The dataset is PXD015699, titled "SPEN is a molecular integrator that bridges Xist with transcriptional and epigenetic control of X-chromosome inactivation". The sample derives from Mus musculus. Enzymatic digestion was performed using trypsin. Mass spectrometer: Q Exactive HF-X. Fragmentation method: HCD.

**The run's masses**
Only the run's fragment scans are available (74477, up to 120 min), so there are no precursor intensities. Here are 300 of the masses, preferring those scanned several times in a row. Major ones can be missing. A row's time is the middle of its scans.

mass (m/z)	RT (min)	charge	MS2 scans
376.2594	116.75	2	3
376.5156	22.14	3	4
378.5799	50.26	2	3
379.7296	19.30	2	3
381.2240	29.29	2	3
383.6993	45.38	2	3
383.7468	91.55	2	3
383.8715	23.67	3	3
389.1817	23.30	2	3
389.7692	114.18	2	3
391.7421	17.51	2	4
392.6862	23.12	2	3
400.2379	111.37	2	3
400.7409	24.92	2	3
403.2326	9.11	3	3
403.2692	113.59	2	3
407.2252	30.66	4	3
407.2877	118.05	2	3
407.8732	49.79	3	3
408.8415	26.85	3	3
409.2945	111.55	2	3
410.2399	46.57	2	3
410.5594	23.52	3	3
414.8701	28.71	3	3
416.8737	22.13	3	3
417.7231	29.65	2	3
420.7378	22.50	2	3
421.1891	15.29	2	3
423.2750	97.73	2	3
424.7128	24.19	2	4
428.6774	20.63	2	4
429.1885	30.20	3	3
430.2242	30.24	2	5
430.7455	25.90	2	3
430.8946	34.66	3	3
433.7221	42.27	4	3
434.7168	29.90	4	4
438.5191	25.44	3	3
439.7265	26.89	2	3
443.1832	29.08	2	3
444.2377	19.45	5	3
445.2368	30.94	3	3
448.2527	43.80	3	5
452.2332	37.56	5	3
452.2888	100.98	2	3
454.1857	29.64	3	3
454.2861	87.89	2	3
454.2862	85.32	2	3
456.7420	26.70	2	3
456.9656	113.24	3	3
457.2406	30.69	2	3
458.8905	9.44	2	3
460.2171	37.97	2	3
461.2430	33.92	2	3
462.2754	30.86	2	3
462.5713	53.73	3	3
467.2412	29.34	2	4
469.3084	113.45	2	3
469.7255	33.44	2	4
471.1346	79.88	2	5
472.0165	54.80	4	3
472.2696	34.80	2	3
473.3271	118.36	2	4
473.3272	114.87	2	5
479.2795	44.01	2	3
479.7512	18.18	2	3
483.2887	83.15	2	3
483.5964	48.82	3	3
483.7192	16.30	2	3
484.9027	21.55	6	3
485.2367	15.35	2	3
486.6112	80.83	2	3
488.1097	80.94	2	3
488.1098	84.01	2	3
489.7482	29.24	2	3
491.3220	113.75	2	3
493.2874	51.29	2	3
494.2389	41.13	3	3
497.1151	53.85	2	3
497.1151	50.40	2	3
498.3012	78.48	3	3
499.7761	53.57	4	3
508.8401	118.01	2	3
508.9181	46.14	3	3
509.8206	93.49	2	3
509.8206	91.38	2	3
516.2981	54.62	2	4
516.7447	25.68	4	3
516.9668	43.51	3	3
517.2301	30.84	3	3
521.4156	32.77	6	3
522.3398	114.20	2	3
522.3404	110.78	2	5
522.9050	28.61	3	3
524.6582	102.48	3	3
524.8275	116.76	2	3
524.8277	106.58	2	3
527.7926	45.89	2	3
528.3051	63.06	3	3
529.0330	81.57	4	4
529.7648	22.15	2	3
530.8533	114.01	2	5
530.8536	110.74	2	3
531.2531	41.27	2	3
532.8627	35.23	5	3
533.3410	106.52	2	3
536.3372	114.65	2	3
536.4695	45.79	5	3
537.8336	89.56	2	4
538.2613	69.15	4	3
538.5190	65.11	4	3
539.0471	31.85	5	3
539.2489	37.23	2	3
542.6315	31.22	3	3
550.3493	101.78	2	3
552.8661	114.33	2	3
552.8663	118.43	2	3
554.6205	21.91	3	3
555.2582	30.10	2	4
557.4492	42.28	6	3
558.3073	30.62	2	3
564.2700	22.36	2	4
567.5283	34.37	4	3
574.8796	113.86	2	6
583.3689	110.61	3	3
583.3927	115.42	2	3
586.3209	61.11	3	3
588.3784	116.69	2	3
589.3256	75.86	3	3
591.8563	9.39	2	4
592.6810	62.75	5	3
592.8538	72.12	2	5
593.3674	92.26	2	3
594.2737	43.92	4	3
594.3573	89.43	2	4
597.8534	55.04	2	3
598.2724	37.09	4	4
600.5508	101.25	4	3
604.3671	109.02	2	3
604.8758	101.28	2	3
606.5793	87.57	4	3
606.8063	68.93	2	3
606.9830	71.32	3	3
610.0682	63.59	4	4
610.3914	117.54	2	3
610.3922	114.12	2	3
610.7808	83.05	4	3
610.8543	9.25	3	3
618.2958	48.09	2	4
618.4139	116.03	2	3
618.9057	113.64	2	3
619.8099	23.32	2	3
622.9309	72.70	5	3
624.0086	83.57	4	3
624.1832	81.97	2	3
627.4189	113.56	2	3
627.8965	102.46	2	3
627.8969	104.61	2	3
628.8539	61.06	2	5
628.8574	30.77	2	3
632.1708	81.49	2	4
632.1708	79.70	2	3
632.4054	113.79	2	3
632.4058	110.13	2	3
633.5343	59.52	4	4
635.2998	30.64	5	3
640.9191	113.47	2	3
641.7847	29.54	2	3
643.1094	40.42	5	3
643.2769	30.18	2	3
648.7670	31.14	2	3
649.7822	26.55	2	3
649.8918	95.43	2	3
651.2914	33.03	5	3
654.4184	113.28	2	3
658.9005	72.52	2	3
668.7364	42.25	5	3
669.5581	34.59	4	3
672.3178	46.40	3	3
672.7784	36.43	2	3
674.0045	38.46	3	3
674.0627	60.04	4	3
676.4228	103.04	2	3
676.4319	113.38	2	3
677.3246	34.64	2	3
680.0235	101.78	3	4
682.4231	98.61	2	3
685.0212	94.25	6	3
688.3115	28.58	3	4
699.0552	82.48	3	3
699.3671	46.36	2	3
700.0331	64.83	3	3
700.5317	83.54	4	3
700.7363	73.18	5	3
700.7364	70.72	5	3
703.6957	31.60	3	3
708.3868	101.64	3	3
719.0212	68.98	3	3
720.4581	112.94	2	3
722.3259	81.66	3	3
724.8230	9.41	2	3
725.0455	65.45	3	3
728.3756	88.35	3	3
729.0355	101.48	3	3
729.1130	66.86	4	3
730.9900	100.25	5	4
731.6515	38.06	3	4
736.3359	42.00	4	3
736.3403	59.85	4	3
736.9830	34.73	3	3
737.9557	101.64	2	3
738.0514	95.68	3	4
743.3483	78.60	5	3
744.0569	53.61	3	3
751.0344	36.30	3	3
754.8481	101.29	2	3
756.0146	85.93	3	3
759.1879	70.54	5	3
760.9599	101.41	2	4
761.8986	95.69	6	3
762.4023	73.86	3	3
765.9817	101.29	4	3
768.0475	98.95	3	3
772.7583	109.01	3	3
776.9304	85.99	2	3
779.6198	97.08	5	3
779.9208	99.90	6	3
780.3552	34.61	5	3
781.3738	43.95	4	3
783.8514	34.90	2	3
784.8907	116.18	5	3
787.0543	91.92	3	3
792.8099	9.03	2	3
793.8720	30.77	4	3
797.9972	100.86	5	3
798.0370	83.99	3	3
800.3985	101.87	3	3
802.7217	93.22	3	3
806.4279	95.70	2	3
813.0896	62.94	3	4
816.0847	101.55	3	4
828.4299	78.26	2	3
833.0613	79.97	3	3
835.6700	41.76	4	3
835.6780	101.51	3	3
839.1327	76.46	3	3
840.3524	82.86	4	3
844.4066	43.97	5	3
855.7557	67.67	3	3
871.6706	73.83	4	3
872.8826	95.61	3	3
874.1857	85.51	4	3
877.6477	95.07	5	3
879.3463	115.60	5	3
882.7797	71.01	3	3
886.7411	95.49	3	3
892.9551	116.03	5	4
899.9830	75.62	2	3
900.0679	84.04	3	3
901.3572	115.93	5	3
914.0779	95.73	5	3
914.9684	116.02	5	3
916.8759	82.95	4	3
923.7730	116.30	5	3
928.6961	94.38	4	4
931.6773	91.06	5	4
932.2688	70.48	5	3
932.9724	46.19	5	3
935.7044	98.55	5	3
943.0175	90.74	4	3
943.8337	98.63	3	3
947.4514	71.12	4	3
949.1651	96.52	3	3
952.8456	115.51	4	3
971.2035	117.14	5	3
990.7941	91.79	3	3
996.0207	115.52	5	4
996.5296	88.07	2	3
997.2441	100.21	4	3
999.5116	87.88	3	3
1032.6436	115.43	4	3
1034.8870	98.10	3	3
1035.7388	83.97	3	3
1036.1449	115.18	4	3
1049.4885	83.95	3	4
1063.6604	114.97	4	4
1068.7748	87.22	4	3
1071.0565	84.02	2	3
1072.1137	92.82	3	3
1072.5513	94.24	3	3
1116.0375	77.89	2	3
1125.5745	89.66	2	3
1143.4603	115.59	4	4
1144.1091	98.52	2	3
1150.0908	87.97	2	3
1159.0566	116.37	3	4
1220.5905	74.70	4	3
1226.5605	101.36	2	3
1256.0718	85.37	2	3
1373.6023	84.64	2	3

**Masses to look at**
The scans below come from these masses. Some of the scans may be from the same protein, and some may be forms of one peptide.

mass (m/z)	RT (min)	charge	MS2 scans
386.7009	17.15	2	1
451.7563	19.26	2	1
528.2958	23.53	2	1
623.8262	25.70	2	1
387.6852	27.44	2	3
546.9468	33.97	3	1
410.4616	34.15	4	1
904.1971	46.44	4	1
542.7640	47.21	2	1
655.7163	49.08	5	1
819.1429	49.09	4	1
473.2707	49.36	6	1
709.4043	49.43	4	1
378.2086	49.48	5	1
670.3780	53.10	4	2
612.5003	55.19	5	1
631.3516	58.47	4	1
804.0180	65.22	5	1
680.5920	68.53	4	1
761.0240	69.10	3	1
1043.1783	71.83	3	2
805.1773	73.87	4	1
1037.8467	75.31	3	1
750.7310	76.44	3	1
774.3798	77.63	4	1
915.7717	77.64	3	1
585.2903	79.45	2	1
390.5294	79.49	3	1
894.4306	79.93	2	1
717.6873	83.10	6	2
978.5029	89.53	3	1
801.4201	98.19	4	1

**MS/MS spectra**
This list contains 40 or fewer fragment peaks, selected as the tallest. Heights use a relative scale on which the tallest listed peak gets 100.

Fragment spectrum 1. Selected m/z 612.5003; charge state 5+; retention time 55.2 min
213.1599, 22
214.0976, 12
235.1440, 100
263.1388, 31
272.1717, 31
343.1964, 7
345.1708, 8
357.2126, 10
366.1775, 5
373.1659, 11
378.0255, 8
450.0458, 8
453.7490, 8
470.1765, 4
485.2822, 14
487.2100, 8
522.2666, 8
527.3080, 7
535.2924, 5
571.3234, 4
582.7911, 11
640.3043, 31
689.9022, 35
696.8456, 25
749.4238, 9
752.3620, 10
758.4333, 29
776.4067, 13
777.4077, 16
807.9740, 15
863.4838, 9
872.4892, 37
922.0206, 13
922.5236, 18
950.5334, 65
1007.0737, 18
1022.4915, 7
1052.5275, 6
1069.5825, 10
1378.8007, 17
Sequence: WWNPPQEKTIEEQLDEEHLESHRK
Chance of being right: 90%
Not ruled out: none close
From: PALM2-AKAP2 fusion protein (Pakap, O54931)
Annotated peaks: a2 = 345.1708; b2 = 373.1659; y7 2+ = 453.7490; b3 = 487.2100; y4 = 527.3080; y9 2+ = 582.7911; y10 2+ = 640.3043; y11 2+ = 696.8456; y12-NH3 2+ = 752.3620; y17-NH3 2+ = 1052.5275

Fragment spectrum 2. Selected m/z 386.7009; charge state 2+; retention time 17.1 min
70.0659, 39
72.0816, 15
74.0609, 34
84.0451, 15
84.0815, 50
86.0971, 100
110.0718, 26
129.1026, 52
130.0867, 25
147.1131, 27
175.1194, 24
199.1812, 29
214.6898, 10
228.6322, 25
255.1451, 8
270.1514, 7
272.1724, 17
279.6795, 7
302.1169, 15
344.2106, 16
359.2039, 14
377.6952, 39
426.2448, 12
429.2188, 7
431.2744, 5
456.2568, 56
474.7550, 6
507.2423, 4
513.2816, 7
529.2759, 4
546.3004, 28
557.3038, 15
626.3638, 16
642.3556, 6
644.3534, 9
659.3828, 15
Sequence: QSTPSPR
Chance of being right: 99%
Not ruled out: none close
From: PALM2-AKAP2 fusion protein (Pakap, O54931)
Annotated peaks: imm(P) = 70.0659; imm(T) = 74.0609; imm(Q-NH3) = 84.0451; y1 = 175.1194; y4 2+ = 228.6322; y2-NH3 = 255.1451; y5-H2O 2+ = 270.1514; y2 = 272.1724; y3 = 359.2039; prec-H2O 2+ = 377.6952; y4 = 456.2568; y5 = 557.3038

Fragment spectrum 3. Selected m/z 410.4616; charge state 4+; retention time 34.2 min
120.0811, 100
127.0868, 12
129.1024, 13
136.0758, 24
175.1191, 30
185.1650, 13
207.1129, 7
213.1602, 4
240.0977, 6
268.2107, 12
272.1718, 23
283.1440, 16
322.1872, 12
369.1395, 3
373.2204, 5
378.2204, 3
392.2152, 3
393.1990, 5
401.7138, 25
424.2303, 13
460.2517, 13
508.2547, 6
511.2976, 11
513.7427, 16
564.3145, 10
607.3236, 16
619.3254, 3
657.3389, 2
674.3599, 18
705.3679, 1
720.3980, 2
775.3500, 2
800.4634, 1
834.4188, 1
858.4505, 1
Sequence: EFRKPEASSFSTPR
Chance of being right: 90%
Not ruled out: none close
From: Ribosomal L1 domain-containing protein 1 (Rsl1d1, Q8BVY0)
Annotated peaks: imm(F) = 120.0811; y1 = 175.1191; y2 = 272.1718; y3 = 373.2204; y4 = 460.2517; internal RKPE = 511.2976; y5 = 607.3236; y8-H2O = 834.4188; b7 = 858.4505

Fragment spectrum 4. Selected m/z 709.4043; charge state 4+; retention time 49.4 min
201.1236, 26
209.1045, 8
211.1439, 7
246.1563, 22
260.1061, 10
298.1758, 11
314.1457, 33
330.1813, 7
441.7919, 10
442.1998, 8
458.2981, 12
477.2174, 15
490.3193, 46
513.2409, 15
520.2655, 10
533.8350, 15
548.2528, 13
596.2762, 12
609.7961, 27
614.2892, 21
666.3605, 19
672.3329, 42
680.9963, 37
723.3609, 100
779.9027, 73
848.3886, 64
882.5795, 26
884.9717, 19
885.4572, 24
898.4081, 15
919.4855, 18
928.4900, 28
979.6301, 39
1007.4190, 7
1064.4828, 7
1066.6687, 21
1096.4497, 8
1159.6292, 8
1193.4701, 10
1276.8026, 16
Sequence: RRLDSENSPYLNLPISPPAKKPLTK
Chance of being right: 90%
Not ruled out: none close
From: Steroid hormone receptor ERR2 (Esrrb, Q61539)
Annotated peaks: internal IS = 201.1236; internal LP = 211.1439; internal PIS = 298.1758; y8 2+ = 441.7919; y4 = 458.2981; y9 2+ = 490.3193; b13 3+ = 520.2655; y10 2+ = 533.8350; b10 2+ = 609.7961; b12 2+ = 723.3609; b13 2+ = 779.9027; y8 = 882.5795; b15 2+ = 884.9717; b16-H2O 2+ = 919.4855; b16 2+ = 928.4900; y9 = 979.6301; y10 = 1066.6687; y12 = 1276.8026

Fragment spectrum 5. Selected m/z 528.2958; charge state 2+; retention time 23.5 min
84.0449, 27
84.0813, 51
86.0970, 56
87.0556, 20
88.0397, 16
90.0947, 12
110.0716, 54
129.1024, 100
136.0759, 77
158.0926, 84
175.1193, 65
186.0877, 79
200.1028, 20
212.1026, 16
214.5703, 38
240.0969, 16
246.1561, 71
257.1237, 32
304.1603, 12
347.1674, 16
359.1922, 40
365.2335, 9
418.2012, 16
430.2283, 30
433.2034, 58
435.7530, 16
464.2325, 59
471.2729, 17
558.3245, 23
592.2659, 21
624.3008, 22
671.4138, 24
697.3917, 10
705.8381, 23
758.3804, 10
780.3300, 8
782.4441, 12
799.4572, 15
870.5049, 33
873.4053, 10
Sequence: NAAQLKAPDK
Chance of being right: 99%
Not ruled out: none close
From: Kinetochore protein NDC80 homolog (Ndc80, Q9D0F1)
Annotated peaks: imm(Q-NH3) = 84.0449; imm(K-NH3) = 84.0813; imm(L/I) = 86.0970; a1 = 87.0556; imm(D) = 88.0397; y1-H2O = 129.1024; a2 = 158.0926; b2 = 186.0877; b3-NH3 = 240.0969; b3 = 257.1237; y3 = 359.1922; y4 = 430.2283; y8 2+ = 435.7530; y9 2+ = 471.2729; y5 = 558.3245; y6 = 671.4138; b7 = 697.3917; y7-NH3 = 782.4441; y7 = 799.4572; y8 = 870.5049

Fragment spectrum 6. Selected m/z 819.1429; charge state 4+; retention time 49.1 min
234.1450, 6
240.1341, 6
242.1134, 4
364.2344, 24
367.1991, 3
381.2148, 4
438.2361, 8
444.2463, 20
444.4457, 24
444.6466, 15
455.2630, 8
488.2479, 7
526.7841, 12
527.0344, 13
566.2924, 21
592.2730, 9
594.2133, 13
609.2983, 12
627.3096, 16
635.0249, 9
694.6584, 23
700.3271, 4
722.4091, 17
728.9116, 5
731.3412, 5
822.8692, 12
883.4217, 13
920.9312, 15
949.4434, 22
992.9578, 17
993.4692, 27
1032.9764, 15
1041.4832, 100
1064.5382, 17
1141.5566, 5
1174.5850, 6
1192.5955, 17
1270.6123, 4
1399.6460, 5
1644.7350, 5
Sequence: EKGPSQPPTAAQPSGPVNMEETRPEGGYFSK
Chance of being right: 90%
Not ruled out: none close
From: PALM2-AKAP2 fusion protein (Pakap, O54931)
Annotated peaks: y2 = 234.1450; b2-H2O = 240.1341; internal GPS = 242.1134; internal PPTA = 367.1991; y3 = 381.2148; internal PPTAA = 438.2361; b10-H2O 2+ = 488.2479; internal PPTAAQ = 566.2924; b6-H2O = 609.2983; b6 = 627.3096; y19 3+ = 694.6584; y12 2+ = 700.3271; y14 2+ = 822.8692; y16 2+ = 920.9312; y17 2+ = 949.4434; y18 2+ = 992.9578; b20-H2O 2+ = 993.4692; y19-NH3 2+ = 1032.9764; y19 2+ = 1041.4832; b11 = 1064.5382; y10 = 1141.5566; b12-H2O = 1174.5850; b12 = 1192.5955; y11 = 1270.6123; y12 = 1399.6460; y14 = 1644.7350

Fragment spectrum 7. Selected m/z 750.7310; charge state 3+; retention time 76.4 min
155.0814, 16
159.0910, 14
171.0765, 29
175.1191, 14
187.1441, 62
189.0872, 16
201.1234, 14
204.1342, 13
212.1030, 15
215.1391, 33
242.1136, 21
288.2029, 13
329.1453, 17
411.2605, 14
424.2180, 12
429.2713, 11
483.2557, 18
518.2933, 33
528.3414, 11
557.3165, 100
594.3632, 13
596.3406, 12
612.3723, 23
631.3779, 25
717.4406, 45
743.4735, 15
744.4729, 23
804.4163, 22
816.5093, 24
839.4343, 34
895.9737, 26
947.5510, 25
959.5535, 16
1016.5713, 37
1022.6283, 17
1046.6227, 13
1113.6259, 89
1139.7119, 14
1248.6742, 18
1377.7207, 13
Sequence: STASLLATQESDVMVGPFKLR
Chance of being right: 99%
Not ruled out: none close
From: PALM2-AKAP2 fusion protein (Pakap, O54931)
Annotated peaks: b2-H2O = 171.0765; y1 = 175.1191; b2 = 189.0872; b3-H2O = 242.1136; y2 = 288.2029; b4-H2O = 329.1453; y6 = 717.4406; y7 = 816.5093; y15 2+ = 839.4343; y16 2+ = 895.9737; y8 = 947.5510; y9 = 1046.6227; y11 = 1248.6742; y12 = 1377.7207
Likely co-fragmented peptide: TITLVKSPISVPGGSALISNLGK/3 at m/z 751.45, with y2 = 204.1342; b2 = 215.1391; b4 = 429.2713; y5 = 518.2933; b5 = 528.3414; y6 = 631.3779; y10 = 959.5535; y11 = 1016.5713; y12 = 1113.6259

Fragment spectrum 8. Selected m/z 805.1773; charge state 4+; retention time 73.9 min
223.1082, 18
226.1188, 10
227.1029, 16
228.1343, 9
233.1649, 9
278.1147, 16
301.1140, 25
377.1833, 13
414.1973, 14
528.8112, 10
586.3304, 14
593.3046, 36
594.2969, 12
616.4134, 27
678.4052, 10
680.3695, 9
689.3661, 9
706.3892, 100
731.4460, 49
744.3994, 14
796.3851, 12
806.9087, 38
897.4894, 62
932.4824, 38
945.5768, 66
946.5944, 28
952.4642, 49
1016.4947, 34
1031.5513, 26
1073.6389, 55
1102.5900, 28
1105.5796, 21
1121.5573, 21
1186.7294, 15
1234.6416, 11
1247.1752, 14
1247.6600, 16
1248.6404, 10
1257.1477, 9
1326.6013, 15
Sequence: RTATYLPEVAKEQDWDQIQTIDSLLRK
Chance of being right: 99%
Not ruled out: none close
From: AMMECR1-like protein (Ammecr1l, Q8JZZ6)
Annotated peaks: internal PE = 227.1029; y9-NH3 2+ = 528.8112; b5 = 593.3046; y5 = 616.4134; b12 2+ = 680.3695; b6-NH3 = 689.3661; b6 = 706.3892; y6 = 731.4460; b13 2+ = 744.3994; b8 = 932.4824; y8 = 945.5768; b16 2+ = 952.4642; b17 2+ = 1016.4947; b9 = 1031.5513; y9 = 1073.6389; b10 = 1102.5900; y10 = 1186.7294; y21-H2O 2+ = 1247.6600

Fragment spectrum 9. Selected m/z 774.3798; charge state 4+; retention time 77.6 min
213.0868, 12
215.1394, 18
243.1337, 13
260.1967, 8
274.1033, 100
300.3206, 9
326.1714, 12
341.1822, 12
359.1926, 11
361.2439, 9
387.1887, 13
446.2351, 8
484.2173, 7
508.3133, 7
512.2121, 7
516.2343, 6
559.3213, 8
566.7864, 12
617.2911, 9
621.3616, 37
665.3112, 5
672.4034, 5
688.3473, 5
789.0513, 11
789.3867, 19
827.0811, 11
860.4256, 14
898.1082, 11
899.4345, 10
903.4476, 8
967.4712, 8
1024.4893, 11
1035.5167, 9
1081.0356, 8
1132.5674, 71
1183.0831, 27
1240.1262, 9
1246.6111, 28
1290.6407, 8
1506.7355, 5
Sequence: SDALETLGFLNHYQMKNPN(-17.03)GPYPYTLK
Chance of being right: 70%
Not ruled out: something else, 30%
From: Heterogeneous nuclear ribonucleoprotein L (Hnrnpl, Q8R081), if the peptide is right
Annotated peaks: internal TL = 215.1394; internal LE = 243.1337; y2 = 260.1967; b3 = 274.1033; a4 = 359.1926; y3 = 361.2439; b4 = 387.1887; internal PN(-17.03)GPY = 512.2121; b5 = 516.2343; y10 2+ = 566.7864; y5 = 621.3616; y20 3+ = 789.0513; y20 3+ isotope = 789.3867; y22 3+ = 860.4256; y23 3+ = 903.4476; y16 2+ = 967.4712; y17 2+ = 1024.4893; y9 = 1035.5167; y18 2+ = 1081.0356; y10 = 1132.5674; y20 2+ = 1183.0831; y11 = 1246.6111

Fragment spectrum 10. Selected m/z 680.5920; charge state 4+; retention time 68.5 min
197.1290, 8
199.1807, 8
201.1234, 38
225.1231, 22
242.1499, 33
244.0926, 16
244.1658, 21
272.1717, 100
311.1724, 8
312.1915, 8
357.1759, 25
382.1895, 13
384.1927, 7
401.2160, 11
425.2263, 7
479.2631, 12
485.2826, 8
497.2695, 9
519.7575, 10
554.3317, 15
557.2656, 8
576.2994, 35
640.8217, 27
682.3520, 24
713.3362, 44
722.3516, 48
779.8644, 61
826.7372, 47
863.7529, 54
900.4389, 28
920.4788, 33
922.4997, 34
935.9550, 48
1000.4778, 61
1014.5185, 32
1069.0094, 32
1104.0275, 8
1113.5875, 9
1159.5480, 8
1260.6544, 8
Sequence: LQDLLHEALQDYELSQRHEEPR
Chance of being right: 99%
Not ruled out: none close
From: Steroid hormone receptor ERR2 (Esrrb, Q61539)
Annotated peaks: internal LS = 201.1234; b2-NH3 = 225.1231; b2 = 242.1499; internal QD = 244.0926; y2 = 272.1717; b3 = 357.1759; y3 = 401.2160; b7 2+ = 425.2263; internal DLLH = 479.2631; internal LSQR = 485.2826; y8 2+ = 519.7575; y9 2+ = 576.2994; y10 2+ = 640.8217; y11 2+ = 722.3516; y12 2+ = 779.8644; y20 3+ = 826.7372; y14 2+ = 900.4389; b8 = 920.4788; y15 2+ = 935.9550; y16 2+ = 1000.4778; y17 2+ = 1069.0094

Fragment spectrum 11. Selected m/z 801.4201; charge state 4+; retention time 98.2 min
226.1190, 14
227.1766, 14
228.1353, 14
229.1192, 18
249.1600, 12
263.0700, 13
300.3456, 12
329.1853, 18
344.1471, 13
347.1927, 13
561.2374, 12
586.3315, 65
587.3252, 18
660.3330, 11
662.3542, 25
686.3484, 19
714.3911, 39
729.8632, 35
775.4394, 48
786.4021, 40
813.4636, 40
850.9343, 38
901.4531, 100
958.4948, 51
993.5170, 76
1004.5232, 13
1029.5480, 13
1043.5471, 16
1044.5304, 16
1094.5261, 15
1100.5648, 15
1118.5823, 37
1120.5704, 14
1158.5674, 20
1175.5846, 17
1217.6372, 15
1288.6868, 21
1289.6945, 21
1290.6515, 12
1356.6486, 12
Sequence: AKDFSLILDDVAITELSFSREYTAAVEAK
Chance of being right: 90%
Not ruled out: none close
From: Prohibitin-2 (Phb2, O35129)
Annotated peaks: internal LI = 227.1766; internal LD = 229.1192; y3-H2O = 329.1853; internal LDD = 344.1471; y3 = 347.1927; b6 = 662.3542; y12 2+ = 686.3484; y13 2+ = 729.8632; b7 = 775.4394; y14 2+ = 786.4021; y15 2+ = 850.9343; y16 2+ = 901.4531; y18 2+ = 993.5170; y28 3+ = 1044.5304; y20 2+ = 1100.5648; b10 = 1118.5823; y10-NH3 = 1120.5704; b11 = 1217.6372; b12 = 1288.6868; b12 isotope = 1289.6945

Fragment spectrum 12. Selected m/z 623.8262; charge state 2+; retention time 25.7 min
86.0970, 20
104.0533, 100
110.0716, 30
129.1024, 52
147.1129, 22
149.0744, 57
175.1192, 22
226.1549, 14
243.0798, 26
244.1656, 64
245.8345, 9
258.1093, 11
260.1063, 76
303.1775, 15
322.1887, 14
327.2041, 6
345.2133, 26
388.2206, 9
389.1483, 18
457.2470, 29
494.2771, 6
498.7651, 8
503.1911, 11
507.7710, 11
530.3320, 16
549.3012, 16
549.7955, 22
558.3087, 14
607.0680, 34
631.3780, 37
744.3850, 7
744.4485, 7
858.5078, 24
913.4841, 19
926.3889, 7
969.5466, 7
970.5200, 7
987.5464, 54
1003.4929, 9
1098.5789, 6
Sequence: MQENITGKTPK
Chance of being right: 99%
Not ruled out: none close
From: Ribosomal L1 domain-containing protein 1 (Rsl1d1, Q8BVY0)
Annotated peaks: imm(L/I) = 86.0970; imm(M) = 104.0533; y1-H2O = 129.1024; y1 = 147.1129; y2-H2O = 226.1549; b2-NH3 = 243.0798; y2 = 244.1656; internal QE = 258.1093; b2 = 260.1063; y3-H2O = 327.2041; y3 = 345.2133; internal TGKT = 388.2206; b3 = 389.1483; y9 2+ = 494.2771; b4 = 503.1911; y5 = 530.3320; y10-H2O 2+ = 549.3012; y10-NH3 2+ = 549.7955; y10 2+ = 558.3087; y6 = 631.3780; y8 = 858.5078; y9-NH3 = 970.5200; y9 = 987.5464; b9 = 1003.4929; y10-NH3 = 1098.5789

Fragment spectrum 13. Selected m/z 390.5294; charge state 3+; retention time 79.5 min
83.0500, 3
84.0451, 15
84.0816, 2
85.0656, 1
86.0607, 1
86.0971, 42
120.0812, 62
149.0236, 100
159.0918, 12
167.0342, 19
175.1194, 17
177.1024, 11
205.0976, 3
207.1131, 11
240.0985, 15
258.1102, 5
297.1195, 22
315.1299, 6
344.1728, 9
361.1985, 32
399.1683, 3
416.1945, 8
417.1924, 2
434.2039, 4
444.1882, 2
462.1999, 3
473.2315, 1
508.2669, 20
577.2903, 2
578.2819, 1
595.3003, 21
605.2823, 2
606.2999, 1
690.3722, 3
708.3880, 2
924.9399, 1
Sequence: EQGFLSFWR
Chance of being right: 99%
Not ruled out: none close
From: ADP/ATP translocase 1 (Slc25a4, P48962)
Annotated peaks: imm(E-H2O) = 84.0451; imm(L/I) = 86.0971; imm(F) = 120.0812; imm(W) = 159.0918; y1 = 175.1194; internal GF-CO = 177.1024; internal GF = 205.0976; b2-H2O = 240.0985; b2 = 258.1102; b3-H2O = 297.1195; b3 = 315.1299; y2-NH3 = 344.1728; y2 = 361.1985; a4 = 434.2039; b4-H2O = 444.1882; b4 = 462.1999; y3 = 508.2669; y4-H2O = 577.2903; y4-NH3 = 578.2819; y4 = 595.3003; y5-H2O = 690.3722; y5 = 708.3880

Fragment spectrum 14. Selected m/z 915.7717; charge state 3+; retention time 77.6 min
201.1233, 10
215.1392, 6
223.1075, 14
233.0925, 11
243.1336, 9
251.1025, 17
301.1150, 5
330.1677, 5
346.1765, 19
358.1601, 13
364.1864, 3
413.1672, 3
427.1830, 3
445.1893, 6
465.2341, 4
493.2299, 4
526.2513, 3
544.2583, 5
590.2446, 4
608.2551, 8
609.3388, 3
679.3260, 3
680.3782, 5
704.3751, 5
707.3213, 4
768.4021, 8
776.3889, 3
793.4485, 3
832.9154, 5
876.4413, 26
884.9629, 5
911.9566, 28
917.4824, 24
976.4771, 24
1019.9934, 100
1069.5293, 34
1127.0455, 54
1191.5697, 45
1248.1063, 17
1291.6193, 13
Sequence: YSLEDVSEASEQSNRDAALAFLSSR
Chance of being right: 99%
Not ruled out: none close
From: U5 small nuclear ribonucleoprotein TSSC4 (Tssc4, Q9JHE7)
Annotated peaks: internal SL = 201.1233; internal LE-CO = 215.1392; a2 = 223.1075; b2-H2O = 233.0925; internal LE = 243.1336; b2 = 251.1025; internal SLE = 330.1677; b3-H2O = 346.1765; internal LED = 358.1601; b3 = 364.1864; a4 = 465.2341; b4 = 493.2299; b5-H2O = 590.2446; b5 = 608.2551; y5 = 609.3388; a6 = 679.3260; y6 = 680.3782; y13 2+ = 704.3751; b6 = 707.3213; y14 2+ = 768.4021; y7 = 793.4485; y15 2+ = 832.9154; y16 2+ = 876.4413; y17 2+ = 911.9566; y18 2+ = 976.4771; y19 2+ = 1019.9934; y20 2+ = 1069.5293; y21 2+ = 1127.0455; y22 2+ = 1191.5697; y23 2+ = 1248.1063; y24 2+ = 1291.6193

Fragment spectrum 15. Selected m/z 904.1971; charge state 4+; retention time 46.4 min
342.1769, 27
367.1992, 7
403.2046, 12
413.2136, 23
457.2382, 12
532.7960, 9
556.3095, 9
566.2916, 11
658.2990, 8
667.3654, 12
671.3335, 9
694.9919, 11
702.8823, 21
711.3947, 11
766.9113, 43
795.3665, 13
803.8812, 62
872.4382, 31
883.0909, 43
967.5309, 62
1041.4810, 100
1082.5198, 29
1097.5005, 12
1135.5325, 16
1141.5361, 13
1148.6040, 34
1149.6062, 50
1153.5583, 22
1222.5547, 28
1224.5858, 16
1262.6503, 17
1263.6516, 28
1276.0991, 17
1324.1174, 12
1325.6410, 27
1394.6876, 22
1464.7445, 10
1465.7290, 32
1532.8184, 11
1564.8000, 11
Compared with scan 6, this peptide measures about 340.22 Da heavier. Recurring here: that scan's y19 2+. Moved by the same mass: scan 6's b6 to 967.5309 (b9 here), b12 to 1532.8184 (b15 here).
Sequence: ALREKGPSQPPTAAQPSGPVNMEETRPEGGYFSK
Chance of being right: 60%
Not ruled out: something else, 40%
From: PALM2-AKAP2 fusion protein (Pakap, O54931), if the peptide is right
Annotated peaks: internal PPTA = 367.1992; b10 2+ = 532.7960; internal PPTAAQ = 566.2916; b13 2+ = 667.3654; b14 2+ = 702.8823; b15 2+ = 766.9113; y25 3+ = 883.0909; b9 = 967.5309; y19 2+ = 1041.4810; y25 2+ = 1324.1174; b15 = 1532.8184

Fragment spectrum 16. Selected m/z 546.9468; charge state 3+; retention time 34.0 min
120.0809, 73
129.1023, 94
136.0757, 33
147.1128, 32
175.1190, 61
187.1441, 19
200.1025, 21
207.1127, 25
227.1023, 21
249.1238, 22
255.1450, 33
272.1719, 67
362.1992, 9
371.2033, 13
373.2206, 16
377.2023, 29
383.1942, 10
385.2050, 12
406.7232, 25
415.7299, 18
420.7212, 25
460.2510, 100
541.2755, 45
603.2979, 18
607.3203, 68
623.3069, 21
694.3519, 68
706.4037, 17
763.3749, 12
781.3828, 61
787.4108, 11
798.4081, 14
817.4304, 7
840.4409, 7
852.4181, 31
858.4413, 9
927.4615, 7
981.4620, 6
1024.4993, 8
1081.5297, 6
The same neutral mass as scan 3, at another charge and at about the same time. Shared peaks include scan 3's b7, y1, y2, y3, y4 and y5.
Sequence: EFRKPEASSFSTPR
Chance of being right: 99%
Not ruled out: none close
From: Ribosomal L1 domain-containing protein 1 (Rsl1d1, Q8BVY0)
Annotated peaks: imm(F) = 120.0809; y1 = 175.1190; internal PE = 227.1023; a2 = 249.1238; y2-NH3 = 255.1450; y2 = 272.1719; y3 = 373.2206; b6-H2O 2+ = 385.2050; b7-H2O 2+ = 420.7212; y4 = 460.2510; prec-NH3 3+ = 541.2755; y5 = 607.3203; y6 = 694.3519; y7-H2O = 763.3749; y7 = 781.3828; b6 = 787.4108; b7-H2O = 840.4409; y8 = 852.4181; b7 = 858.4413; b8-H2O = 927.4615; y9 = 981.4620

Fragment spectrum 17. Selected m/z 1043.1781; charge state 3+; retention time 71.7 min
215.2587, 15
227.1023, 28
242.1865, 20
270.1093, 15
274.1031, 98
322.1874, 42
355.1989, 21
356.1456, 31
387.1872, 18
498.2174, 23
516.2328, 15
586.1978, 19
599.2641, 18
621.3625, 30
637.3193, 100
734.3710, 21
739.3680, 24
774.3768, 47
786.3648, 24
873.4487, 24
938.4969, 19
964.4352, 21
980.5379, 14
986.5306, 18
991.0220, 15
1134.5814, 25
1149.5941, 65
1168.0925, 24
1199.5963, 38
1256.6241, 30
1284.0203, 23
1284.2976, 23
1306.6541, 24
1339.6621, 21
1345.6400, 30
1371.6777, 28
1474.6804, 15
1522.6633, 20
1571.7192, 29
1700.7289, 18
Sequence: SDALETLGFLNHYQM(+15.99)KNPNGPYPYTLK
Chance of being right: 90%
Not ruled out: none close
From: Heterogeneous nuclear ribonucleoprotein L (Hnrnpl, Q8R081)
Annotated peaks: y2-H2O = 242.1865; b3 = 274.1031; b4 = 387.1872; b5-H2O = 498.2174; b5 = 516.2328; b6-H2O = 599.2641; y5 = 621.3625; y8 = 938.4969; y10 = 1149.5941; y20 2+ = 1199.5963; y22 2+ = 1306.6541

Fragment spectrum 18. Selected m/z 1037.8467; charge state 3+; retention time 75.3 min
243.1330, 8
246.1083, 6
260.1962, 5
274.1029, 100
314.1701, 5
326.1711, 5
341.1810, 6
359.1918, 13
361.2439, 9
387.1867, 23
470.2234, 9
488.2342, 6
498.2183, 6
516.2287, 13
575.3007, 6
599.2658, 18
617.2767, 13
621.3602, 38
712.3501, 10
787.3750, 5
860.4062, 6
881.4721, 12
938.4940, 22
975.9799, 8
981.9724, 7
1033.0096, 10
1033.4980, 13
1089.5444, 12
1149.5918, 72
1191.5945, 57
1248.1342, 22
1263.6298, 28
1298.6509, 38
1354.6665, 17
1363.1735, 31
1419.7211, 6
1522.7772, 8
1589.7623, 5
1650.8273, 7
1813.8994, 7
Against scan 17, this peptide measures about 15.99 Da lighter. Shared peaks include scan 17's b3, b4, b5, y5, y8 and y10. Moved by the same mass, divided by the ion's charge: scan 17's y20 2+ to 1191.5945.
Sequence: SDALETLGFLNHYQMKNPNGPYPYTLK
Chance of being right: 99%
Not ruled out: none close
From: Heterogeneous nuclear ribonucleoprotein L (Hnrnpl, Q8R081)
Annotated peaks: internal LE = 243.1330; a3 = 246.1083; y2 = 260.1962; b3 = 274.1029; internal ALE = 314.1701; a4 = 359.1918; y3 = 361.2439; b4 = 387.1867; a5 = 488.2342; b5-H2O = 498.2183; b5 = 516.2287; y10 2+ = 575.3007; b6-H2O = 599.2658; b6 = 617.2767; y5 = 621.3602; b7-H2O = 712.3501; b8 = 787.3750; y7 = 881.4721; y8 = 938.4940; y16 2+ = 975.9799; b17 2+ = 981.9724; y17 2+ = 1033.0096; y18 2+ = 1089.5444; y10 = 1149.5918; y20 2+ = 1191.5945; y21 2+ = 1248.1342; y11 = 1263.6298; y23-NH3 2+ = 1354.6665; y23 2+ = 1363.1735; y24 2+ = 1419.7211; y13 = 1522.7772; b14 = 1589.7623; y14 = 1650.8273; y15 = 1813.8994

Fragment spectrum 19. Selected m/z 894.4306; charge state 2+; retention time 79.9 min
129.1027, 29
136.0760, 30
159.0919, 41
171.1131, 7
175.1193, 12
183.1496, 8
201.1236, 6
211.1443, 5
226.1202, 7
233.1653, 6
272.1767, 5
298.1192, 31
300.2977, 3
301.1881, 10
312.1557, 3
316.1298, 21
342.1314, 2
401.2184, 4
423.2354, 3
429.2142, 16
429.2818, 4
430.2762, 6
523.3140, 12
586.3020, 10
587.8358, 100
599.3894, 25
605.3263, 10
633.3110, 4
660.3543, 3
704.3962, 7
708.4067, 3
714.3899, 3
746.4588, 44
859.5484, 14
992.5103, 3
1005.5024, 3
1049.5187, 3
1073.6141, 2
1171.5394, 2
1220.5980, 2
Sequence: not identified

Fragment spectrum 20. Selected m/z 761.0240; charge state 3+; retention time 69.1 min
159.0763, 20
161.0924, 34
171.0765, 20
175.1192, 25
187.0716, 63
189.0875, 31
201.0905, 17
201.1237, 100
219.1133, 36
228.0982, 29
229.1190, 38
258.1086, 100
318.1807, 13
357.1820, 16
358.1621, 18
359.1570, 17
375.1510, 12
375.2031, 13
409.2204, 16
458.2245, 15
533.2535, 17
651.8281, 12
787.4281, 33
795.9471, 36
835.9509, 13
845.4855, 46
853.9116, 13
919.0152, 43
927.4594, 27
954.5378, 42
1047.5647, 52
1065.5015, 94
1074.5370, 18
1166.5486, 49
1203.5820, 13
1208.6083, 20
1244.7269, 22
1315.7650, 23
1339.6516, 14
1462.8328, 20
Sequence: DLEAEQQQMWNEELKYAR
Chance of being right: 90%
Not ruled out: none close
From: Kinetochore protein NDC80 homolog (Ndc80, Q9D0F1)
Annotated peaks: y1 = 175.1192; a2 = 201.1237; b2 = 229.1190; b3 = 358.1621; y3 = 409.2204; y13-NH3 2+ = 853.9116; y9 = 1208.6083; y10 = 1339.6516

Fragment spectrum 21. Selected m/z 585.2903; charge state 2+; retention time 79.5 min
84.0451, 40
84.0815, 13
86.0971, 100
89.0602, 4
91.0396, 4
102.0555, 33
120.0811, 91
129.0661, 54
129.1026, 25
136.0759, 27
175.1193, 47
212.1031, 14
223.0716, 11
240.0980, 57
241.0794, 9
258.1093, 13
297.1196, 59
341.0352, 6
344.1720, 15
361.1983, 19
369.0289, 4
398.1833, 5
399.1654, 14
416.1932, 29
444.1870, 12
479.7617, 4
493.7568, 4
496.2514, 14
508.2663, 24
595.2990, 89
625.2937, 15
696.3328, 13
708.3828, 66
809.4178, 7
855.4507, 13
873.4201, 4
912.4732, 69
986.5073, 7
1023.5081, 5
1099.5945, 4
Same neutral mass as scan 13, in a different charge state and at about the same time. Shared peaks include that scan's b2, y1, y2, y3, y4 and y5.
Sequence: EQGFLSFWR
Chance of being right: 99%
Not ruled out: none close
From: ADP/ATP translocase 1 (Slc25a4, P48962)
Annotated peaks: imm(E-H2O) = 84.0451; imm(L/I) = 86.0971; a1 = 102.0555; imm(F) = 120.0811; y1 = 175.1193; b2-H2O = 240.0980; b2-NH3 = 241.0794; b2 = 258.1093; b3-H2O = 297.1196; y2-NH3 = 344.1720; y2 = 361.1983; b4-H2O = 444.1870; y3 = 508.2663; y4 = 595.2990; y5 = 708.3828; y6 = 855.4507; y7 = 912.4732; y8-NH3 = 1023.5081

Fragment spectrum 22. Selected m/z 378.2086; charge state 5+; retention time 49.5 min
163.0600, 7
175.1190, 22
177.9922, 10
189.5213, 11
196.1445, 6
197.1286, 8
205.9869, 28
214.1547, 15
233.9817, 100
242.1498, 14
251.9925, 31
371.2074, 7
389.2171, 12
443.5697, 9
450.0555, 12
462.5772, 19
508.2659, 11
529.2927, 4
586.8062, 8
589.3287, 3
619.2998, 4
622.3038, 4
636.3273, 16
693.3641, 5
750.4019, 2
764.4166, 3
Sequence: QIFLGGVDRHKQFWR
Chance of being right: 99%
Not ruled out: none close
From: ADP/ATP translocase 1 (Slc25a4, P48962)
Annotated peaks: y1 = 175.1190; a2 = 214.1547; b2 = 242.1498; b3-H2O = 371.2074; b3 = 389.2171; y10 3+ = 443.5697; y11 3+ = 462.5772; y3 = 508.2659; y7 2+ = 529.2927; y8 2+ = 586.8062; y4-NH3 = 619.2998; y4 = 636.3273; y11 2+ = 693.3641; y5 = 764.4166

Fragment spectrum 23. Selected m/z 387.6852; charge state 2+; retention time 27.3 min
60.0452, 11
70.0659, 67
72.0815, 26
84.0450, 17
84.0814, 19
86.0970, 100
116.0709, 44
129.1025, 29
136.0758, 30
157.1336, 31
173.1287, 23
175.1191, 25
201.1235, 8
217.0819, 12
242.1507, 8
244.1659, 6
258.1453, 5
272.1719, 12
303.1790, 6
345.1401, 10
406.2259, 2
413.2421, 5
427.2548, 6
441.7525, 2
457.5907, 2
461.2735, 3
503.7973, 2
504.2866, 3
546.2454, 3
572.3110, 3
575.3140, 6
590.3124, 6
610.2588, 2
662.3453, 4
Sequence: SEQLSNP
Chance of being right: 55%
Not ruled out: something else, 45%
From: Histone deacetylase 2 (Hdac2, P70288), if the peptide is right
Annotated peaks: a1 = 60.0452; imm(P) = 70.0659; imm(E-H2O) = 84.0450; imm(L/I) = 86.0970; y1 = 116.0709; internal LS-CO = 173.1287; internal LS = 201.1235; b2 = 217.0819; internal QL = 242.1507; b3 = 345.1401

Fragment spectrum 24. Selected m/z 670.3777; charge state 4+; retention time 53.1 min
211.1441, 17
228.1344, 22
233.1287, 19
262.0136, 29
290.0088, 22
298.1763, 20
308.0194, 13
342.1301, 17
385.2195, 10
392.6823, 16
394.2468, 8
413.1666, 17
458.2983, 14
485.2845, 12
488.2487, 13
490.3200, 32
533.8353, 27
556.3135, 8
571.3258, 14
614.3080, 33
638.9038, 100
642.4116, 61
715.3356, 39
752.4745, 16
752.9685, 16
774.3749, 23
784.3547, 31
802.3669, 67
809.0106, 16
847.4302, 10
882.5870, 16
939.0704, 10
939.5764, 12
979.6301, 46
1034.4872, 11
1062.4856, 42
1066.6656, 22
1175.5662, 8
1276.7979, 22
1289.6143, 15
Against scan 4, the neutral mass is about 156.11 Da lighter. The peaks in common include that scan's y4, y8, y9, y9 2+, y10, y10 2+ and y12.
Sequence: RLDSENSPYLNLPISPPAKKPLTK
Chance of being right: 90%
Not ruled out: none close
From: Steroid hormone receptor ERR2 (Esrrb, Q61539)
Annotated peaks: internal LP = 211.1441; internal LN = 228.1344; internal PIS = 298.1763; b3 = 385.2195; b7-H2O 2+ = 392.6823; internal PPAK = 394.2468; y4 = 458.2983; internal PYLN = 488.2487; y9 2+ = 490.3200; y10 2+ = 533.8353; y12 2+ = 638.9038; b6 = 715.3356; y14 2+ = 752.4745; a7 = 774.3749; b7-H2O = 784.3547; b7 = 802.3669; y15 2+ = 809.0106; y8 = 882.5870; y17 2+ = 939.0704; y17 2+ isotope = 939.5764; y9 = 979.6301; a9 = 1034.4872; b9 = 1062.4856; y10 = 1066.6656; b10 = 1175.5662; y12 = 1276.7979; b11 = 1289.6143

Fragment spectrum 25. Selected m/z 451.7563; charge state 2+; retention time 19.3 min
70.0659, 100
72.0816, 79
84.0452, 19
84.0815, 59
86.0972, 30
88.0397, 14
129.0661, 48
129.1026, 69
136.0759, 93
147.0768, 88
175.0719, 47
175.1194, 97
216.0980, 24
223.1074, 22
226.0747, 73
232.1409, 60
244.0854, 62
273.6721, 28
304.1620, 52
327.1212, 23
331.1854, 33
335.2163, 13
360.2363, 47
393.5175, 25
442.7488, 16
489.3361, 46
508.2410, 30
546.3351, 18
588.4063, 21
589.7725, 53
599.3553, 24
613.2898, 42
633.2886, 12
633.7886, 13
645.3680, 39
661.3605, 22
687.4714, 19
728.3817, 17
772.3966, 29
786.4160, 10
Sequence: QSQK(+14.02)LER
Chance of being right: 25%
Not ruled out: something else, 75%
From: FERM domain-containing protein 3 (Frmd3, Q8BHD4), if the peptide is right
Annotated peaks: imm(E-H2O) = 84.0452; imm(L/I) = 86.0972; y1 = 175.1194; b2 = 216.0980; y2 = 304.1620; prec-H2O 2+ = 442.7488; b5 = 599.3553

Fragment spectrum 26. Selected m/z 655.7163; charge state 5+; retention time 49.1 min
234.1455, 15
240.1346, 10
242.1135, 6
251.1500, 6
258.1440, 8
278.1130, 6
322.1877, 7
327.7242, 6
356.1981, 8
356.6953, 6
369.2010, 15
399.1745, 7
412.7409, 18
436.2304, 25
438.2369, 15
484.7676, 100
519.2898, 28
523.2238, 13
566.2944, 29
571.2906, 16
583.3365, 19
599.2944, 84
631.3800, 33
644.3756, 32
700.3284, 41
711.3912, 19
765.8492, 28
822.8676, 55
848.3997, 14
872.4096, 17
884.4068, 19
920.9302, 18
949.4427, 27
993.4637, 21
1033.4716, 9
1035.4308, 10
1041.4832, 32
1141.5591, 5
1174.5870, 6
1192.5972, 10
Sequence: EKGPSQPPTAAQPSGPVNMEETRPEGGYFSK at M+1
Chance of being right: 90%
Not ruled out: none close
From: PALM2-AKAP2 fusion protein (Pakap, O54931)
Annotated peaks: y2 = 234.1455; b2-H2O = 240.1346; internal GPS = 242.1135; b2 = 258.1440; internal GGY = 278.1130; internal PPTAA = 438.2369; internal PPTAAQ = 566.2944; y10 2+ = 571.2906; y12 2+ = 700.3284; y13 2+ = 765.8492; y14 2+ = 822.8676; y15 2+ = 872.4096; y8 = 884.4068; y16 2+ = 920.9302; y17 2+ = 949.4427; b20-H2O 2+ = 993.4637; y19 2+ = 1041.4832; y10 = 1141.5591; b12-H2O = 1174.5870; b12 = 1192.5972

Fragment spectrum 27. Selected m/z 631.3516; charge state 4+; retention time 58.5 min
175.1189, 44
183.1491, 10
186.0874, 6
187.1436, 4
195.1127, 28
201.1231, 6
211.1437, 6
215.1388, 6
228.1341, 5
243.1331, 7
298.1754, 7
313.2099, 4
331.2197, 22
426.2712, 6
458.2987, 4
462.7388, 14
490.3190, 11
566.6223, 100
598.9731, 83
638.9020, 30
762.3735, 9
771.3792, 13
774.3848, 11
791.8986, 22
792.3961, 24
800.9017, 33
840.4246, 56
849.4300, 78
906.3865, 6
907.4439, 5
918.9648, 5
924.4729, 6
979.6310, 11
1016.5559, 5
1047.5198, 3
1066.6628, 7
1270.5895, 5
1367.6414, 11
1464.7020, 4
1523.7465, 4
Against scan 24, the neutral mass is about 156.10 Da lighter. Shared peaks include scan 24's y4, y9, y9 2+, y10 and y12 2+. Moved by the same mass: scan 24's b9 to 906.3865 (b8 here).
Sequence: LDSENSPYLNLPISPPAKKPLTK
Chance of being right: 60%
Not ruled out: something else, 40%
From: Steroid hormone receptor ERR2 (Esrrb, Q61539), if the peptide is right
Annotated peaks: a2 = 201.1231; y12 3+ = 426.2712; y4 = 458.2987; y9 2+ = 490.3190; y12 2+ = 638.9020; b8 = 906.3865; y9 = 979.6310; y10 = 1066.6628

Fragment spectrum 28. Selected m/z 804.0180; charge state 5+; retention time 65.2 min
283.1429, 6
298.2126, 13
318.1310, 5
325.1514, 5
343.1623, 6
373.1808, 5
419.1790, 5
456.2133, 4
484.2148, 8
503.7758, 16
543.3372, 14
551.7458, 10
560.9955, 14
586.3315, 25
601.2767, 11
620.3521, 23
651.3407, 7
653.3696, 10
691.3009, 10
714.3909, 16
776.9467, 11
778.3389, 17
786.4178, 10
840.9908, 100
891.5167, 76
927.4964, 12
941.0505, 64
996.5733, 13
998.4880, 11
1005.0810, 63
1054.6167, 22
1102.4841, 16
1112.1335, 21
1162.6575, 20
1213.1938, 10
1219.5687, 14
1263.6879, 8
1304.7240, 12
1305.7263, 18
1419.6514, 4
Sequence: MKGSASESPSASVAEATTTDVQVTPTALLQLDREQIRK
Chance of being right: 90%
Not ruled out: none close
From: Ribosomal L1 domain-containing protein 1 (Rsl1d1, Q8BVY0)
Annotated peaks: internal ALL = 298.2126; internal TTD = 318.1310; internal DVQ = 343.1623; internal TTTD = 419.1790; b12-H2O 2+ = 551.7458; y14 3+ = 560.9955; b13-H2O 2+ = 601.2767; b7 = 691.3009; b8 = 778.3389; y14 2+ = 840.9908; y15 2+ = 891.5167; y7-NH3 = 927.4964; y16 2+ = 941.0505; y17-NH3 2+ = 996.5733; y17 2+ = 1005.0810; y18 2+ = 1054.6167; b12-H2O = 1102.4841; y19 2+ = 1112.1335; y20 2+ = 1162.6575; y21 2+ = 1213.1938; b13 = 1219.5687; y22 2+ = 1263.6879; b15 = 1419.6514

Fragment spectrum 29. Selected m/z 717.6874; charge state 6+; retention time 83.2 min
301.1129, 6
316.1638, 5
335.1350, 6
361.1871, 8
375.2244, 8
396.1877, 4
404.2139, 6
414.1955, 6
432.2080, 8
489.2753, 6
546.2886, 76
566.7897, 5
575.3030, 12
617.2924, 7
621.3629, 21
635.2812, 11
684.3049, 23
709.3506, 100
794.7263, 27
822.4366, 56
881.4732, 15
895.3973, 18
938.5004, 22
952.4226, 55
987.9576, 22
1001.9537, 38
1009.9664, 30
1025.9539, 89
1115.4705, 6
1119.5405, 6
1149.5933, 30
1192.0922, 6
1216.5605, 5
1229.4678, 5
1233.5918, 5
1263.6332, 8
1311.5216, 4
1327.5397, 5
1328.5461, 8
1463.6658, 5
Relative to scan 18, the neutral mass is about 1189.56 Da heavier. Recurring here: scan 18's y5, y7, y8, y10, y10 2+ and y11. Moved by the same mass: scan 18's b3 to 1463.6658 (b14 here).
Sequence: SSSGLLEWDSKSDALETLGFLNHYQMKNPNGPYPYTLK
Chance of being right: 60%
Not ruled out: something else, 40%
From: Heterogeneous nuclear ribonucleoprotein L (Hnrnpl, Q8R081), if the peptide is right
Annotated peaks: b4-H2O = 301.1129; a5 = 404.2139; b5-H2O = 414.1955; b5 = 432.2080; y10-NH3 2+ = 566.7897; y10 2+ = 575.3030; y5 = 621.3629; y20 3+ = 794.7263; y7 = 881.4732; b17-NH3 2+ = 895.3973; y8 = 938.5004; y10 = 1149.5933; y11 = 1263.6332; b14 = 1463.6658

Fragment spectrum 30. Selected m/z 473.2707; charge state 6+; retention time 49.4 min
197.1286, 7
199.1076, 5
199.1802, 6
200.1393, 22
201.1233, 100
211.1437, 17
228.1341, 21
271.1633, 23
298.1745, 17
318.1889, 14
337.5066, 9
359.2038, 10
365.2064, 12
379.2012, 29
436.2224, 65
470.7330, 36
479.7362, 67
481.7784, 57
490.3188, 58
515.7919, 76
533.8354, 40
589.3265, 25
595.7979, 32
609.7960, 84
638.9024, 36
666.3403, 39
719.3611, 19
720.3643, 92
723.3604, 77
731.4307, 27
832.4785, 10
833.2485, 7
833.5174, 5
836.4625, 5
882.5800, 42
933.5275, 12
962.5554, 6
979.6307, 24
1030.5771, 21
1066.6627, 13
The same neutral mass as scan 4, at another charge and at about the same time. Recurring here: that scan's b10 2+, b12 2+, y8, y9, y9 2+, y10 and y10 2+.
Sequence: RRLDSENSPYLNLPISPPAKKPLTK
Chance of being right: 90%
Not ruled out: none close
From: Steroid hormone receptor ERR2 (Esrrb, Q61539)
Annotated peaks: internal AK = 200.1393; internal IS = 201.1233; internal LP = 211.1437; internal LN = 228.1341; b4 2+ = 271.1633; internal PIS = 298.1745; b6 2+ = 379.2012; b7 2+ = 436.2224; b8-H2O 2+ = 470.7330; b8 2+ = 479.7362; y9 2+ = 490.3188; y10 2+ = 533.8354; b10 2+ = 609.7960; y12 2+ = 638.9024; b11 2+ = 666.3403; b12 2+ = 723.3604; y8 = 882.5800; y9 = 979.6307; y10 = 1066.6627

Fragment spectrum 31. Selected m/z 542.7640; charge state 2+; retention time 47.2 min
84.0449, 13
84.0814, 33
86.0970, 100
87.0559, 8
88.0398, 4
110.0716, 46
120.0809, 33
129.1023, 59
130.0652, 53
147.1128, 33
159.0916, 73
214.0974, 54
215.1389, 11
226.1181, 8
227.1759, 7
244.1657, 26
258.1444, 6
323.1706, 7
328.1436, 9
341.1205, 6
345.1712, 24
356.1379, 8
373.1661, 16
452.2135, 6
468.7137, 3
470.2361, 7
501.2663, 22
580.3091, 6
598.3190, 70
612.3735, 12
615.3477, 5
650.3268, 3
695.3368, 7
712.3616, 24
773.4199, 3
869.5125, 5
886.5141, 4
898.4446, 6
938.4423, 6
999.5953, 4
Sequence: WWNPPQEK
Chance of being right: 99%
Not ruled out: none close
From: PALM2-AKAP2 fusion protein (Pakap, O54931)
Annotated peaks: imm(E-H2O) = 84.0449; imm(K-NH3) = 84.0814; imm(N) = 87.0559; y1-H2O = 129.1023; y1 = 147.1128; imm(W) = 159.0916; y2-H2O = 258.1444; internal PPQ = 323.1706; a2 = 345.1712; b2 = 373.1661; internal PPQE = 452.2135; y4 = 501.2663; y5-H2O = 580.3091; y5 = 598.3190; y6-NH3 = 695.3368; y6 = 712.3616; y7 = 898.4446

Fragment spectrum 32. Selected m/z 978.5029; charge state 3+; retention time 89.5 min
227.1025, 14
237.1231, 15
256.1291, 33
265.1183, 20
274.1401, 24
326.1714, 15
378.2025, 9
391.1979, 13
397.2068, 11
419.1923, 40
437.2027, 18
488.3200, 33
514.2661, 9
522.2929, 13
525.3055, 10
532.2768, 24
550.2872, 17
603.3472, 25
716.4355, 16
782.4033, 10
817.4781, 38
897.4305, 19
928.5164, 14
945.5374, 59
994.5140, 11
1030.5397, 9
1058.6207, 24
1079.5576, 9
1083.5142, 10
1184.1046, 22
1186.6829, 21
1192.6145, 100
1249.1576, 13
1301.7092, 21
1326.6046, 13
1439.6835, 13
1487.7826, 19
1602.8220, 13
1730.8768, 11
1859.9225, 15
Sequence: TATYLPEVAKEQDWDQIQTIDSLLR
Chance of being right: 99%
Not ruled out: none close
From: AMMECR1-like protein (Ammecr1l, Q8JZZ6)
Annotated peaks: internal PE = 227.1025; internal TY-CO = 237.1231; b3-H2O = 256.1291; internal TY = 265.1183; b3 = 274.1401; internal PEV = 326.1714; internal TYL = 378.2025; internal PEVA = 397.2068; b4-H2O = 419.1923; b4 = 437.2027; y4 = 488.3200; a5 = 522.2929; internal PEVAK = 525.3055; b5-H2O = 532.2768; b5 = 550.2872; y5 = 603.3472; y6 = 716.4355; y7 = 817.4781; y8-NH3 = 928.5164; y8 = 945.5374; y16 2+ = 994.5140; y9 = 1058.6207; y18 2+ = 1079.5576; y20-NH3 2+ = 1184.1046; y10 = 1186.6829; y20 2+ = 1192.6145; y21 2+ = 1249.1576; y11 = 1301.7092; y12 = 1487.7826; y13 = 1602.8220; y14 = 1730.8768; y15 = 1859.9225

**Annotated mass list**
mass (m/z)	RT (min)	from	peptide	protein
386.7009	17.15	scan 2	QSTPSPR	Pakap
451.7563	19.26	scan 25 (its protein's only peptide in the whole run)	QSQK(+14.02)LER (only a guess)	Frmd3, if the peptide is right (rests on one peptide)
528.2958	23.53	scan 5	NAAQLKAPDK	Ndc80
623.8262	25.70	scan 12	MQENITGKTPK	Rsl1d1
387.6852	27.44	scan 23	SEQLSNP (uncertain)	Hdac2, if the peptide is right
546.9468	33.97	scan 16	EFRKPEASSFSTPR	Rsl1d1
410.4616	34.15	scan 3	EFRKPEASSFSTPR	Rsl1d1
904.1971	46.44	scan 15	ALREKGPSQPPTAAQPSGPVNMEETRPEGGYFSK (uncertain)	Pakap, if the peptide is right
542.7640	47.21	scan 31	WWNPPQEK	Pakap
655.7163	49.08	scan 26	EKGPSQPPTAAQPSGPVNMEETRPEGGYFSK at M+1	Pakap
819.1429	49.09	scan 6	EKGPSQPPTAAQPSGPVNMEETRPEGGYFSK	Pakap
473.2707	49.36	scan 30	RRLDSENSPYLNLPISPPAKKPLTK	Esrrb
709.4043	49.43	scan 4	RRLDSENSPYLNLPISPPAKKPLTK	Esrrb
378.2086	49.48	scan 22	QIFLGGVDRHKQFWR	Slc25a4
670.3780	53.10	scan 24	RLDSENSPYLNLPISPPAKKPLTK	Esrrb
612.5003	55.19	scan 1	WWNPPQEKTIEEQLDEEHLESHRK	Pakap
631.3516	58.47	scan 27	LDSENSPYLNLPISPPAKKPLTK (uncertain)	Esrrb, if the peptide is right
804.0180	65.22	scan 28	MKGSASESPSASVAEATTTDVQVTPTALLQLDREQIRK	Rsl1d1
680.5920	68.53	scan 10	LQDLLHEALQDYELSQRHEEPR	Esrrb
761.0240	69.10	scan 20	DLEAEQQQMWNEELKYAR	Ndc80
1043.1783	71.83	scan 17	SDALETLGFLNHYQM(+15.99)KNPNGPYPYTLK	Hnrnpl
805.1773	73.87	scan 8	RTATYLPEVAKEQDWDQIQTIDSLLRK	Ammecr1l
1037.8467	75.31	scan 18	SDALETLGFLNHYQMKNPNGPYPYTLK	Hnrnpl
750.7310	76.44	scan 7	STASLLATQESDVMVGPFKLR	Pakap
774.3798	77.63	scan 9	SDALETLGFLNHYQMKNPN(-17.03)GPYPYTLK (uncertain)	Hnrnpl, if the peptide is right
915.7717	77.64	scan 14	YSLEDVSEASEQSNRDAALAFLSSR	Tssc4
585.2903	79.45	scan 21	EQGFLSFWR	Slc25a4
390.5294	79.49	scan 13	EQGFLSFWR	Slc25a4
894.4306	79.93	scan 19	unknown	-
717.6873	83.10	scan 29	SSSGLLEWDSKSDALETLGFLNHYQMKNPNGPYPYTLK (uncertain)	Hnrnpl, if the peptide is right
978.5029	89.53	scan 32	TATYLPEVAKEQDWDQIQTIDSLLR	Ammecr1l
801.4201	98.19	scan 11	AKDFSLILDDVAITELSFSREYTAAVEAK	Phb2

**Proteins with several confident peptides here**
- Scans 1, 2, 6, 7, 26 and 31: 5 peptides of PALM2-AKAP2 fusion protein (Pakap, O54931). These scans cover residues 437-460, 869-899, 908-928 and 960-966 of its 1089 residues. Scan 15 may belong here too.
- Scans 3, 12, 16 and 28: 3 peptides of Ribosomal L1 domain-containing protein 1 (Rsl1d1, Q8BVY0). These scans cover residues 1-38, 368-378 and 418-431 of its 452 residues.
- Scans 4, 10, 24 and 30: 3 peptides of Steroid hormone receptor ERR2 (Esrrb, Q61539). These scans cover residues 187-211 and 366-387 of its 433 residues. Scan 27 may belong here too.
- Scans 5 and 20: 2 peptides of Kinetochore protein NDC80 homolog (Ndc80, Q9D0F1). These scans cover residues 386-403 and 633-642 of its 642 residues.
- Scans 8 and 32: 2 peptides of AMMECR1-like protein (Ammecr1l, Q8JZZ6). These scans cover residues 229-255 of its 310 residues.
- Scans 13, 21 and 22: 2 peptides of ADP/ATP translocase 1 (Slc25a4, P48962). These scans cover residues 64-72 and 97-111 of its 298 residues.